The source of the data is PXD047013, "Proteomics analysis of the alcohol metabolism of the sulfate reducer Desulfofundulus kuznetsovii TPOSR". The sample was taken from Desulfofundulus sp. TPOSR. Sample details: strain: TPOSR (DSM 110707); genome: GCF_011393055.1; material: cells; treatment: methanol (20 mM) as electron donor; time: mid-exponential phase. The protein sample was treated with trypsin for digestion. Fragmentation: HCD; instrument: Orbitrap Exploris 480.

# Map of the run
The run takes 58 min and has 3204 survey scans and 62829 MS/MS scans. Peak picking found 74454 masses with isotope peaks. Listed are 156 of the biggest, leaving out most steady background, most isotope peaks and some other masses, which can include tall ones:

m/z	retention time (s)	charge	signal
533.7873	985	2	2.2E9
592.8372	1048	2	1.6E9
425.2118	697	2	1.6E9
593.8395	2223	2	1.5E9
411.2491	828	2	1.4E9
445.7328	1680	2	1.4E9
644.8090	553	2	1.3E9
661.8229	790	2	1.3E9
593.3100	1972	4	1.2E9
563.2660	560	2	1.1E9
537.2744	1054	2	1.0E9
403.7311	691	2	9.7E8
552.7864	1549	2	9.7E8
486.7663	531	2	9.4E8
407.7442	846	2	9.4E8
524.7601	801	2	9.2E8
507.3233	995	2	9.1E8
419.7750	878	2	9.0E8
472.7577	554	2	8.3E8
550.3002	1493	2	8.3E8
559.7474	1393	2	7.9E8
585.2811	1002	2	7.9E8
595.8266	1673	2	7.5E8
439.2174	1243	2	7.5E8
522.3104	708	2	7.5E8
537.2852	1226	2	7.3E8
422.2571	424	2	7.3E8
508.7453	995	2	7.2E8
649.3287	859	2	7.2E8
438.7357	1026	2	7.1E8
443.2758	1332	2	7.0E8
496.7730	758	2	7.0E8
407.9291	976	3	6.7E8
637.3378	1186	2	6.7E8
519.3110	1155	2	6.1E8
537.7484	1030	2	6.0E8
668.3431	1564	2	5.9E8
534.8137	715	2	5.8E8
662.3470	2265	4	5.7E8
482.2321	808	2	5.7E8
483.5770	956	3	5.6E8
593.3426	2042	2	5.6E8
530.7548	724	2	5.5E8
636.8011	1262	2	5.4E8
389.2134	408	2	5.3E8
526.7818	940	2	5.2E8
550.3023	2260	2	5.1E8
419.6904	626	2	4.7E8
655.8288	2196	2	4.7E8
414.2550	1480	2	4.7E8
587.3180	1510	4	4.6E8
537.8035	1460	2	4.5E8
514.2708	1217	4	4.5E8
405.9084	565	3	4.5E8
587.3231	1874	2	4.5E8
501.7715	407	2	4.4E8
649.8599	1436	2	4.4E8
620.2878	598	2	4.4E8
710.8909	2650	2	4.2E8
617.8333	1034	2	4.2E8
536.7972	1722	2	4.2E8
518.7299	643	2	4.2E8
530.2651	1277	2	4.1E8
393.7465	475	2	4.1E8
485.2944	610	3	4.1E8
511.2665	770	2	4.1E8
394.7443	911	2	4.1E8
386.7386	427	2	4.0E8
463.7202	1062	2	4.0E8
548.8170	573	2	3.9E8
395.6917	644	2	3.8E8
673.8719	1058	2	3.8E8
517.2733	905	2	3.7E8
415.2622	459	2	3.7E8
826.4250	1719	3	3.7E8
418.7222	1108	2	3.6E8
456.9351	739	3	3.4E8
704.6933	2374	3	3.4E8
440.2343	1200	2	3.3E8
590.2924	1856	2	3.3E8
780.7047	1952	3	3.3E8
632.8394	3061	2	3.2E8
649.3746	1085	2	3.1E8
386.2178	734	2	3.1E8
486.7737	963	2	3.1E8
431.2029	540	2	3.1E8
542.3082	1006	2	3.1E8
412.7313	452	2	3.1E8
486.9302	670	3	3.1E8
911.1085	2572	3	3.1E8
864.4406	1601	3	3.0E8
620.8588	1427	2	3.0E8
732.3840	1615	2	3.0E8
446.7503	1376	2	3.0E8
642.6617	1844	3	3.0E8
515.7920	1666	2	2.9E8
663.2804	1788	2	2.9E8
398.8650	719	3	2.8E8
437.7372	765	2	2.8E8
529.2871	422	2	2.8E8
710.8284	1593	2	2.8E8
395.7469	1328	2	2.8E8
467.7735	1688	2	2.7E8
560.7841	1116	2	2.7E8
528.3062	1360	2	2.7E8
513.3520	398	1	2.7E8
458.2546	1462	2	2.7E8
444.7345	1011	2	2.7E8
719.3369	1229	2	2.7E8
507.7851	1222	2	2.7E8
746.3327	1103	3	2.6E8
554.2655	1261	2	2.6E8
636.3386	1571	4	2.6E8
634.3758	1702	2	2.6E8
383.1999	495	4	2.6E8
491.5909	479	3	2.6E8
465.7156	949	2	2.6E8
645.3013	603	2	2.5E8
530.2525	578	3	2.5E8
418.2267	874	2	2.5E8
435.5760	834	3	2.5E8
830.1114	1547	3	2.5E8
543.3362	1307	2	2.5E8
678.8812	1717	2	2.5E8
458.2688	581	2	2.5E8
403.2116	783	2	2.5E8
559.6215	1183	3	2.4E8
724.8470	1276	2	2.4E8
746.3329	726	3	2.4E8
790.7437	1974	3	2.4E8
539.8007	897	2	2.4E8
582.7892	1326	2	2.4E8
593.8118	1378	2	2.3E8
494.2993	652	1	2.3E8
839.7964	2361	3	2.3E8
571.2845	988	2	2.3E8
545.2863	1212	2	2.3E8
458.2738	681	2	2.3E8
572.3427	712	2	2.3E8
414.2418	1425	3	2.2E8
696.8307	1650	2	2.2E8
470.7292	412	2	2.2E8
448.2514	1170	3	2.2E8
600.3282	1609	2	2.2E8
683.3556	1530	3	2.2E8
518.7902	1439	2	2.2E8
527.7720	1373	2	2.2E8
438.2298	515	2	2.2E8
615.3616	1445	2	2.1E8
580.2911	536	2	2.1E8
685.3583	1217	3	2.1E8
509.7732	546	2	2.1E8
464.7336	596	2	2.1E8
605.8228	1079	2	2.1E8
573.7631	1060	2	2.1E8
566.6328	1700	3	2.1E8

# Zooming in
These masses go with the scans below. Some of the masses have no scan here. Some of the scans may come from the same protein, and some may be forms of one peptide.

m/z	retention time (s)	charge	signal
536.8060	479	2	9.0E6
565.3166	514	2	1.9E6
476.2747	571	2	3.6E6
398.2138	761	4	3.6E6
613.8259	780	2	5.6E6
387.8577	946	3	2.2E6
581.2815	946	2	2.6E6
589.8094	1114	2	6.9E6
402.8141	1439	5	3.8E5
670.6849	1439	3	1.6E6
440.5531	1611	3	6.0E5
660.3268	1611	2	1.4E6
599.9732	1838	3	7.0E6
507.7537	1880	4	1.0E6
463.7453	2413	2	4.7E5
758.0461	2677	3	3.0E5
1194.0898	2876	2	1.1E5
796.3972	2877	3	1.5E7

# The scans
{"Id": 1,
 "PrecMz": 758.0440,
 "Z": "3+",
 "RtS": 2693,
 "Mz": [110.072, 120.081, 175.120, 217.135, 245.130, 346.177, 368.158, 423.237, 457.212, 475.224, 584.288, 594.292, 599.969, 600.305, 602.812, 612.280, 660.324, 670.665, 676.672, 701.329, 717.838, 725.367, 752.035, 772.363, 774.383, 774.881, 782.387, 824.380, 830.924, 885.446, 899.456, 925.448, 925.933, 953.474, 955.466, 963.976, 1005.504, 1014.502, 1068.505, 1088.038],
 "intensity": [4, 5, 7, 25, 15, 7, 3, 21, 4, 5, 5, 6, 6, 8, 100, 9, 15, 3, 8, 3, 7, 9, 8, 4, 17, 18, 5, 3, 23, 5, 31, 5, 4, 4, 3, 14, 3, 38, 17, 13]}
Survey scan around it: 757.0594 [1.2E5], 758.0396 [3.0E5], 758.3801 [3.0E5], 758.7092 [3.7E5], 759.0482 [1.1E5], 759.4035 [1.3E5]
Fragment matches: 175.12: y1, 423.24: y3, 701.33: y5, 772.36: y6, 885.45: y7, 602.81: y9 2+, 660.32: y10 2+, 717.84: y11 2+, 774.38: y12 2+, 830.92: y13 2+, 899.46: y14 2+, 963.98: y15 2+, 1014.50: y16 2+, 676.67: y16 3+, 1088.04: y17 2+, 245.13: b2, 346.18: b3, 475.22: b4, 612.28: b5, 725.37: b6, 953.47: b8, 1068.51: b9, 925.45: b15 2+, 594.29: y9-NH3 2+, 955.47: y15-NH3 2+, 1005.50: y16-H2O 2+, 457.21: b4-H2O, 217.14: a2, 584.29: a5, 752.04: precursor-H2O 3+, 368.16: TEH internal, 110.07: imm H, 120.08: imm F, 774.88: y12 2+ isotope
ID: PFTEHLIDDYRLAYDTFR, probability 0.99
Protein: Dissimilatory sulfite reductase beta subunit (SAMN02745219_00873, A0A1M6DA33, Desulfofundulus thermosubterraneus)

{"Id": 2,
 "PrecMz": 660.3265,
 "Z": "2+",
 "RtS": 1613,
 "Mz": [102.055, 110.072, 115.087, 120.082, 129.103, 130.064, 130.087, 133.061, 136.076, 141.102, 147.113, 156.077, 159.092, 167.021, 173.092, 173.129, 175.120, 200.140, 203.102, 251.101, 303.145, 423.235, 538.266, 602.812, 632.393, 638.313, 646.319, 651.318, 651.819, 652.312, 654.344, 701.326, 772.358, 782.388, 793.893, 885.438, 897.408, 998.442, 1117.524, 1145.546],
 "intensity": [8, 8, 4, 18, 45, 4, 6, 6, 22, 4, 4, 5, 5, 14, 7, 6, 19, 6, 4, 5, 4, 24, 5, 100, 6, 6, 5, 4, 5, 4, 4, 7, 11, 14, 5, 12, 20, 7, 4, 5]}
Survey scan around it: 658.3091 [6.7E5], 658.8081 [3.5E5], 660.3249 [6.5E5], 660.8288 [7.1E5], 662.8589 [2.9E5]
Compared with scan 1, this peptide measures about 952.47 Da lighter. Shared peaks include that scan's y1, y3, y5, y6, y7 and y9 2+.
Fragment matches: 175.12: y1, 423.24: y3, 538.27: y4, 701.33: y5, 772.36: y6, 885.44: y7, 602.81: y9 2+, 782.39: b6, 897.41: b7, 998.44: b8, 1145.55: b9, 251.10: a2, 651.32: precursor-H2O 2+, 651.82: precursor-NH3 2+, 120.08: imm F, 136.08: imm Y
ID: DYRLAYDTFR, probability 0.99
Protein: Dissimilatory sulfite reductase beta subunit (SAMN02745219_00873, A0A1M6DA33, Desulfofundulus thermosubterraneus)

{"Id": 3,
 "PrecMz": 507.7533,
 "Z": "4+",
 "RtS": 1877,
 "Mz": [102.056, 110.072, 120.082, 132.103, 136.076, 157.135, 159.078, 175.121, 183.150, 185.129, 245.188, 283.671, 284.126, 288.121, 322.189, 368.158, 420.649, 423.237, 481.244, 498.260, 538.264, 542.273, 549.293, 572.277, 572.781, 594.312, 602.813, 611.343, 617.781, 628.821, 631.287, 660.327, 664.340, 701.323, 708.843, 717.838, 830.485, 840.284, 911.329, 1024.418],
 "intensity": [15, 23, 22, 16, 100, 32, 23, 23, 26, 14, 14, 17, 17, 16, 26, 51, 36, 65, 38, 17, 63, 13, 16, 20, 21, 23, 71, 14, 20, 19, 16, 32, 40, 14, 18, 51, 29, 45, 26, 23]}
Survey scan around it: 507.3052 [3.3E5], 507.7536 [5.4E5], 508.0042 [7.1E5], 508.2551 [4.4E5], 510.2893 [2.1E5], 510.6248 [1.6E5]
Compared with scan 1, the neutral mass is about 244.13 Da lighter. The peaks in common include scan 1's y1, y3, y5, y9 2+, y10 2+ and y11 2+. Shifted by that mass: scan 1's b5 to 368.16 (b3 here), b6 to 481.24 (b4 here).
Fragment matches: 175.12: y1, 322.19: y2, 423.24: y3, 538.26: y4, 701.32: y5, 602.81: y9 2+, 660.33: y10 2+, 717.84: y11 2+, 368.16: b3, 481.24: b4, 572.28: b9 2+, 628.82: b10 2+, 664.34: b11 2+, 157.14: LA-CO internal, 185.13: LA internal, 102.06: imm E, 110.07: imm H, 120.08: imm F, 136.08: imm Y, 572.78: b9 2+ isotope
ID: TEHLIDDYRLAYDTFR, probability 0.99
Protein: Dissimilatory sulfite reductase beta subunit (SAMN02745219_00873, A0A1M6DA33, Desulfofundulus thermosubterraneus)

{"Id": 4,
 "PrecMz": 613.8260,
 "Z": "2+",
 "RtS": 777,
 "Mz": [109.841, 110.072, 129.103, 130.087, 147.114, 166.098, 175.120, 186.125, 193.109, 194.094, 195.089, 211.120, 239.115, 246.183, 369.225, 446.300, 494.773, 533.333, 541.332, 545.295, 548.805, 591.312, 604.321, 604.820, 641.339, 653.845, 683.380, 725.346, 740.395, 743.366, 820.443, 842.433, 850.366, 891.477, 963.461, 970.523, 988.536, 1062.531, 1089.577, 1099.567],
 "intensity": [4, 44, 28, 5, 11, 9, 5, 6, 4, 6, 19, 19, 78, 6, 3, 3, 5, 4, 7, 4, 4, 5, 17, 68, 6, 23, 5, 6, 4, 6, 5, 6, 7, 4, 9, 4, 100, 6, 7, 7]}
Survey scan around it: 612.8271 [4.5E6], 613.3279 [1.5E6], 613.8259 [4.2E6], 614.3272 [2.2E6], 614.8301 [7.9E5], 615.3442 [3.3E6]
Fragment matches: 147.11: y1, 246.18: y2, 446.30: y4, 533.33: y5, 820.44: y8, 891.48: y9, 988.54: y10, 494.77: y10 2+, 1089.58: y11, 545.30: y11 2+, 239.12: b2, 129.10: y1-H2O, 130.09: y1-NH3, 970.52: y10-H2O, 850.37: b9-H2O, 963.46: b10-H2O, 1062.53: b11-H2O, 211.12: a2, 604.82: precursor-H2O 2+, 110.07: imm H
ID: HTPATDASSLVK, probability 0.99
Protein: Dissimilatory sulfite reductase beta subunit (SAMN02745219_00873, A0A1M6DA33, Desulfofundulus thermosubterraneus)

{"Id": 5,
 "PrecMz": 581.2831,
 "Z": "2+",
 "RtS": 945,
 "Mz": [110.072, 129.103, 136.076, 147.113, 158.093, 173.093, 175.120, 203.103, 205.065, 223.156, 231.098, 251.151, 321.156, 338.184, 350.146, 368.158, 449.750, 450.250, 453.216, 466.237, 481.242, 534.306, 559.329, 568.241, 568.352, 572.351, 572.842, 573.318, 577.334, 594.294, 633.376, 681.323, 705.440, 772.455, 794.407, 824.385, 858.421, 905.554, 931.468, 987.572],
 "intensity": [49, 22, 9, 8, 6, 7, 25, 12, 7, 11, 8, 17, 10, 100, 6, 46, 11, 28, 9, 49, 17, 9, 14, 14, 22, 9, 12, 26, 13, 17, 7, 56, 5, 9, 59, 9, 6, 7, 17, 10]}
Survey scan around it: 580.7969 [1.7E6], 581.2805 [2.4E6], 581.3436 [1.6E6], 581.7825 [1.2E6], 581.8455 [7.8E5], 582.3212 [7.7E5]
Compared with scan 3, this peptide measures about 866.43 Da lighter. Recurring here: scan 3's b3, b4 and y1.
Fragment matches: 175.12: y1, 338.18: y2, 453.22: y3, 568.24: y4, 681.32: y5, 794.41: y6, 931.47: y7, 466.24: y7 2+, 231.10: b2, 368.16: b3, 481.24: b4, 824.39: b7, 158.09: y1-NH3, 321.16: y2-NH3, 350.15: b3-H2O, 203.10: a2, 223.16: HL-CO internal, 251.15: HL internal, 110.07: imm H, 136.08: imm Y
ID: TEHLIDDYR, probability 0.99
Protein: Dissimilatory sulfite reductase beta subunit (SAMN02745219_00873, A0A1M6DA33, Desulfofundulus thermosubterraneus)

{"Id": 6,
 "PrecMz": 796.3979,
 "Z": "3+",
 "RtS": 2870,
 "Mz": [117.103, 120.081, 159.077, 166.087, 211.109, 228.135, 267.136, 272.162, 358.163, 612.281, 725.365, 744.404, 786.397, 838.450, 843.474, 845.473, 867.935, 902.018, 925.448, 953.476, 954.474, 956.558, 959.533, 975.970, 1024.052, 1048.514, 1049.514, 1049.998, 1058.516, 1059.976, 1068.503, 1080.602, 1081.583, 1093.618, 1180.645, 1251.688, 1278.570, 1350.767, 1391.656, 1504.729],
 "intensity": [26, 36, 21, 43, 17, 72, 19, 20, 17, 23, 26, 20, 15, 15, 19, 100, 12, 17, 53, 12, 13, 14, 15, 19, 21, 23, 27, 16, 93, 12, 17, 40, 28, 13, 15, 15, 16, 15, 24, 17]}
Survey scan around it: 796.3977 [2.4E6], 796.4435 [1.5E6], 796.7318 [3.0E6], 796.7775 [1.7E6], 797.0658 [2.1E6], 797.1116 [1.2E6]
Fragment matches: 166.09: y1, 267.14: y2, 1048.51: y8, 1278.57: y10, 1391.66: y11, 1504.73: y12, 1058.52: y17 2+, 159.08: b2, 272.16: b3, 1049.51: y17-H2O 2+, 1050.00: y17-NH3 2+, 612.28: PFTEH internal, 725.37: PFTEHL internal, 120.08: imm F
ID: TGIPFTEHLIDDYRLAYDTF, probability 0.90
Protein: Dissimilatory sulfite reductase beta subunit (SAMN02745219_00873, A0A1M6DA33, Desulfofundulus thermosubterraneus)

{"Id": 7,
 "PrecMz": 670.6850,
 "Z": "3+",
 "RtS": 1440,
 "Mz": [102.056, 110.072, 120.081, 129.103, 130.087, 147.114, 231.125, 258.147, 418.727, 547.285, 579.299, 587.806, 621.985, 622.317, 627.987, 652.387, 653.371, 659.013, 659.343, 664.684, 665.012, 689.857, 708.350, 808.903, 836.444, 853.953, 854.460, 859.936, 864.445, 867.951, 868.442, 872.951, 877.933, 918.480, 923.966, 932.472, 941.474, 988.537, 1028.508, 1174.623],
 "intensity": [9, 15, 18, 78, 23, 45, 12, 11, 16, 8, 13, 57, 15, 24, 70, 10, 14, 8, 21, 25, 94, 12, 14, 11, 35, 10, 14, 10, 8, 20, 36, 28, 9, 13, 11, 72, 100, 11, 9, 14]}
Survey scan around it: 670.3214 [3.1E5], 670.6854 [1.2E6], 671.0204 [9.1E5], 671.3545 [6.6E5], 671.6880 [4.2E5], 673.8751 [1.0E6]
Fragment matches: 147.11: y1, 988.54: y8, 1174.62: y9, 587.81: y9 2+, 872.95: y14 2+, 941.47: y15 2+, 627.99: y15 3+, 836.44: b7, 418.73: b7 2+, 547.29: b9 2+, 689.86: b11 2+, 867.95: b14 2+, 932.47: b15 2+, 129.10: y1-H2O, 130.09: y1-NH3, 258.15: y2-H2O, 579.30: y9-NH3 2+, 864.45: y14-NH3 2+, 923.97: b15-NH3 2+, 664.68: precursor-H2O 3+, 665.01: precursor-NH3 3+, 102.06: imm E, 110.07: imm H
ID: KHERLGDWAERIGWEK, probability 0.99
Protein: Dissimilatory sulfite reductase beta subunit (SAMN02745219_00873, A0A1M6DA33, Desulfofundulus thermosubterraneus)

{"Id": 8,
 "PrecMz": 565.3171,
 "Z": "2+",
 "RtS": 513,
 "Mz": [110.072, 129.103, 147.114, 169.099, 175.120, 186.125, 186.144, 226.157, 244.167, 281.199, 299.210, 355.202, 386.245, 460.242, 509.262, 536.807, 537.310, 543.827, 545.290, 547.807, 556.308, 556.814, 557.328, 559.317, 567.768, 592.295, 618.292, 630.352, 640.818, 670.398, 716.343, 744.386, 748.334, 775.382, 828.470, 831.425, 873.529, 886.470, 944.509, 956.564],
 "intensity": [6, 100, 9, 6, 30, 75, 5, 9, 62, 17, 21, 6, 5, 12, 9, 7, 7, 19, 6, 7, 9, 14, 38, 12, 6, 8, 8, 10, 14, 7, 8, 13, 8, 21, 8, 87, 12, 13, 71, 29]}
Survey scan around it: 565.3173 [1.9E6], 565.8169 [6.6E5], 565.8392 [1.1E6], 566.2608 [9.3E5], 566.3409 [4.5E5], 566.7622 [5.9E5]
Fragment matches: 147.11: y1, 244.17: y2, 460.24: y4, 559.32: y5, 630.35: y6, 744.39: y7, 831.43: y8, 944.51: y9, 536.81: y10 2+, 186.13: b2, 299.21: b3, 386.25: b4, 670.40: b7, 886.47: b9, 129.10: y1-H2O, 226.16: y2-H2O, 355.20: y3-H2O, 169.10: b2-NH3, 281.20: b3-H2O, 556.31: precursor-H2O 2+, 556.81: precursor-NH3 2+, 537.31: y10 2+ isotope
ID: GKISNAVSEPK, probability 0.99
Protein: Dissimilatory sulfite reductase beta subunit (SAMN02745219_00873, A0A1M6DA33, Desulfofundulus thermosubterraneus)

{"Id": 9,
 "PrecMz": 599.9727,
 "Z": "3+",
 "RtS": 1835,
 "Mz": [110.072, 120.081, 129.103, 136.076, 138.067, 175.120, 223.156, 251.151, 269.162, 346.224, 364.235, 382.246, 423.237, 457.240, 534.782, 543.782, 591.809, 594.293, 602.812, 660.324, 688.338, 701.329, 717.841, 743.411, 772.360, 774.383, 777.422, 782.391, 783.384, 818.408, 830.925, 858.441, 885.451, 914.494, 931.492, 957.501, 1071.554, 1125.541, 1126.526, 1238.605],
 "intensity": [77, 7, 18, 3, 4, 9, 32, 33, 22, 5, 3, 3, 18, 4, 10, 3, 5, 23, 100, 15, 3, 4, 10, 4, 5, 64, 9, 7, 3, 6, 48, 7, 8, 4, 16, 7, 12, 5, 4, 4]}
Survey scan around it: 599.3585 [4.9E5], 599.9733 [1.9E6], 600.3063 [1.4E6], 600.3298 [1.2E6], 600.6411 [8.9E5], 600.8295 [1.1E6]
Compared with scan 3, the neutral mass is about 230.09 Da lighter. Shared peaks include scan 3's y1, y3, y5, y9 2+, y10 2+ and y11 2+. Moved by the same mass: that scan's b4 to 251.15 (b2 here).
Fragment matches: 175.12: y1, 423.24: y3, 701.33: y5, 772.36: y6, 885.45: y7, 602.81: y9 2+, 660.32: y10 2+, 717.84: y11 2+, 774.38: y12 2+, 830.93: y13 2+, 251.15: b2, 364.24: b3, 594.29: b5, 688.34: b11 2+, 346.22: b3-H2O, 223.16: a2, 110.07: imm H, 120.08: imm F, 136.08: imm Y
ID: HLIDDYRLAYDTFR, probability 0.99
Protein: Dissimilatory sulfite reductase beta subunit (SAMN02745219_00873, A0A1M6DA33, Desulfofundulus thermosubterraneus)

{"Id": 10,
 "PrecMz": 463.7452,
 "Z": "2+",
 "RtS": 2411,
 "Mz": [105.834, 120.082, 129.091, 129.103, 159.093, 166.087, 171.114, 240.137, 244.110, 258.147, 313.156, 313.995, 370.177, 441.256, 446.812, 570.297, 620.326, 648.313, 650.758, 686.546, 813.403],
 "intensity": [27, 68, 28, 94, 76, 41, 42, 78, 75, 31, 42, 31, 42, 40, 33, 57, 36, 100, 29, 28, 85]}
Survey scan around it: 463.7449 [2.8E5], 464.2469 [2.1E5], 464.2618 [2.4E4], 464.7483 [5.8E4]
Fragment matches: 166.09: y1, 313.16: y2, 441.26: y3, 570.30: y4, 813.40: y6, 171.11: b2, 370.18: y5-NH3 2+, 240.14: EK-H2O internal, 244.11: GW internal, 258.15: EK internal, 120.08: imm F, 159.09: imm W
ID: IGWEKFF, probability 0.99
Protein: Dissimilatory sulfite reductase beta subunit (SAMN02745219_00873, A0A1M6DA33, Desulfofundulus thermosubterraneus)

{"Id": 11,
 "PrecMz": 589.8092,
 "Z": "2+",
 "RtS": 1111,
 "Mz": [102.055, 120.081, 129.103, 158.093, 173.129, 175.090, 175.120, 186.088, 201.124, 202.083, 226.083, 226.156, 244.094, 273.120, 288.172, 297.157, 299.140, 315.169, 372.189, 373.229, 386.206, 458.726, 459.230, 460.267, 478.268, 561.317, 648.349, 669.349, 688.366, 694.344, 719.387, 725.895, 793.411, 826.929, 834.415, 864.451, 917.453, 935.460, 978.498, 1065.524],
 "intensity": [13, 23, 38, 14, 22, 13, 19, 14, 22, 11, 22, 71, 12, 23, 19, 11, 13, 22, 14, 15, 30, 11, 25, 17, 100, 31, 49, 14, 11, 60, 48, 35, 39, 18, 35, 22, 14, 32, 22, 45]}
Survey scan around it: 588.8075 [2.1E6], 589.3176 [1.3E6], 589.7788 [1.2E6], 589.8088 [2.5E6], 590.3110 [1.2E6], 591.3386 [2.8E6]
Fragment matches: 478.27: y4, 694.34: y6, 793.41: y7, 864.45: y8, 978.50: y9, 1065.52: y10, 201.12: b2, 315.17: b3, 386.21: b4, 297.16: b3-H2O, 173.13: a2, 273.12: SNA internal, 372.19: SNAV internal, 102.06: imm E, 120.08: imm F
ID: ISNAVSEPKFS, probability 0.99
Protein: Dissimilatory sulfite reductase beta subunit (SAMN02745219_00873, A0A1M6DA33, Desulfofundulus thermosubterraneus)

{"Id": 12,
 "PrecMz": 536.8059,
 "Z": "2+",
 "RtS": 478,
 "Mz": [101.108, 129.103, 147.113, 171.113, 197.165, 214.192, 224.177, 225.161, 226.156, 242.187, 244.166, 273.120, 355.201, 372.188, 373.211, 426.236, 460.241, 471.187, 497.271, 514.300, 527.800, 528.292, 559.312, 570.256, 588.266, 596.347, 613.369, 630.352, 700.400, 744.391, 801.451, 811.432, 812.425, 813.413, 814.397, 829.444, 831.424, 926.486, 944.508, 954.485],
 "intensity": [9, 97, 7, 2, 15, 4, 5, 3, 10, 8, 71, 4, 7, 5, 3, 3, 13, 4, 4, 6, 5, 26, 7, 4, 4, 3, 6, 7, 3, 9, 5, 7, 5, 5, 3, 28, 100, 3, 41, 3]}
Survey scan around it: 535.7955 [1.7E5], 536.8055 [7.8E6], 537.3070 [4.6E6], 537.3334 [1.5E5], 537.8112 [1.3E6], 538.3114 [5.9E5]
Compared with scan 8, this peptide measures about 57.02 Da lighter. Recurring here: scan 8's y1, y2, y4, y5, y6, y7, y8 and y9. Moved by the same mass: scan 8's b3 to 242.19 (b2 here), b7 to 613.37 (b6 here), b9 to 829.44 (b8 here).
Fragment matches: 147.11: y1, 244.17: y2, 373.21: y3, 460.24: y4, 559.31: y5, 630.35: y6, 744.39: y7, 831.42: y8, 944.51: y9, 242.19: b2, 514.30: b5, 613.37: b6, 700.40: b7, 829.44: b8, 129.10: y1-H2O, 226.16: y2-H2O, 355.20: y3-H2O, 813.41: y8-H2O, 814.40: y8-NH3, 224.18: b2-H2O, 225.16: b2-NH3, 426.24: b4-NH3, 497.27: b5-NH3, 596.35: b6-NH3, 811.43: b8-H2O, 812.43: b8-NH3, 101.11: a1, 214.19: a2, 801.45: a8, 527.80: precursor-H2O 2+, 528.29: precursor-NH3 2+, 171.11: AV internal, 273.12: SNA internal, 372.19: SNAV internal
ID: KISNAVSEPK, probability 0.99
Protein: Dissimilatory sulfite reductase beta subunit (SAMN02745219_00873, A0A1M6DA33, Desulfofundulus thermosubterraneus)

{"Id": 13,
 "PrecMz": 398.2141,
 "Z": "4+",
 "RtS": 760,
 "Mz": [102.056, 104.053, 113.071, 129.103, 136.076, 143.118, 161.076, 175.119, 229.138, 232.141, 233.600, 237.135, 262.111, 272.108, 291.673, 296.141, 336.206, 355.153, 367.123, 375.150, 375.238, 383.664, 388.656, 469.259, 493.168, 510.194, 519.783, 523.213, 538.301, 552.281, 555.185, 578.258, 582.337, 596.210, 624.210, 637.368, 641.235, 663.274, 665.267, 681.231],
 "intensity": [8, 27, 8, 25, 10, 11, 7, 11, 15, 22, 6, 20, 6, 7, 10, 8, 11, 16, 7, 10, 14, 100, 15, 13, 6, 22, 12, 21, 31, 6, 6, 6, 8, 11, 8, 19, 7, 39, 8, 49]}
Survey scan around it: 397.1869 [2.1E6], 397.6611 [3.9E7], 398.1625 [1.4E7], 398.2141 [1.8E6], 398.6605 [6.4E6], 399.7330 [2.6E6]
Fragment matches: 175.12: y1, 375.24: y3, 538.30: y4, 637.37: y5, 469.26: y8 2+, 519.78: y9 2+, 237.14: b2, 336.21: b3, 552.28: b5, 375.15: SETG internal, 102.06: imm E, 136.08: imm Y
ID: VHVSETGDKVYTVR, probability 0.99
Protein: Dissimilatory sulfite reductase beta subunit (SAMN02745219_00873, A0A1M6DA33, Desulfofundulus thermosubterraneus)

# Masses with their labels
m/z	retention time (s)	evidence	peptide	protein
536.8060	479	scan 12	KISNAVSEPK	Dissimilatory sulfite reductase beta subunit (A0A1M6DA33)
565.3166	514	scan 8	GKISNAVSEPK	Dissimilatory sulfite reductase beta subunit (A0A1M6DA33)
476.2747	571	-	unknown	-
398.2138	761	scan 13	VHVSETGDKVYTVR	Dissimilatory sulfite reductase beta subunit (A0A1M6DA33)
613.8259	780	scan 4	HTPATDASSLVK	Dissimilatory sulfite reductase beta subunit (A0A1M6DA33)
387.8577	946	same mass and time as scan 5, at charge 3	TEHLIDDYR	Dissimilatory sulfite reductase beta subunit (A0A1M6DA33)
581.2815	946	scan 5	TEHLIDDYR	Dissimilatory sulfite reductase beta subunit (A0A1M6DA33)
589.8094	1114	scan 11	ISNAVSEPKFS	Dissimilatory sulfite reductase beta subunit (A0A1M6DA33)
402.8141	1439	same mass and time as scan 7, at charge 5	KHERLGDWAERIGWEK	Dissimilatory sulfite reductase beta subunit (A0A1M6DA33)
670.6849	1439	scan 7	KHERLGDWAERIGWEK	Dissimilatory sulfite reductase beta subunit (A0A1M6DA33)
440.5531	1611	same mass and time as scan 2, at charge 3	DYRLAYDTFR	Dissimilatory sulfite reductase beta subunit (A0A1M6DA33)
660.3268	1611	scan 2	DYRLAYDTFR	Dissimilatory sulfite reductase beta subunit (A0A1M6DA33)
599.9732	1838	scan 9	HLIDDYRLAYDTFR	Dissimilatory sulfite reductase beta subunit (A0A1M6DA33)
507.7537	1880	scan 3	TEHLIDDYRLAYDTFR	Dissimilatory sulfite reductase beta subunit (A0A1M6DA33)
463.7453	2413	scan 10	IGWEKFF	Dissimilatory sulfite reductase beta subunit (A0A1M6DA33)
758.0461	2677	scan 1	PFTEHLIDDYRLAYDTFR	Dissimilatory sulfite reductase beta subunit (A0A1M6DA33)
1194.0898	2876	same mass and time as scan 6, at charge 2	TGIPFTEHLIDDYRLAYDTF	Dissimilatory sulfite reductase beta subunit (A0A1M6DA33)
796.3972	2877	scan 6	TGIPFTEHLIDDYRLAYDTF	Dissimilatory sulfite reductase beta subunit (A0A1M6DA33)

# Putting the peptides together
- Scans 1, 2, 3, 4, 5, 6, 7, 8, 9, 10, 11, 12 and 13: 13 peptides of Dissimilatory sulfite reductase beta subunit (SAMN02745219_00873, A0A1M6DA33, Desulfofundulus thermosubterraneus). These scans cover residues 56-69, 155-166, 287-299, 333-350 and 353-373 of its 395 residues.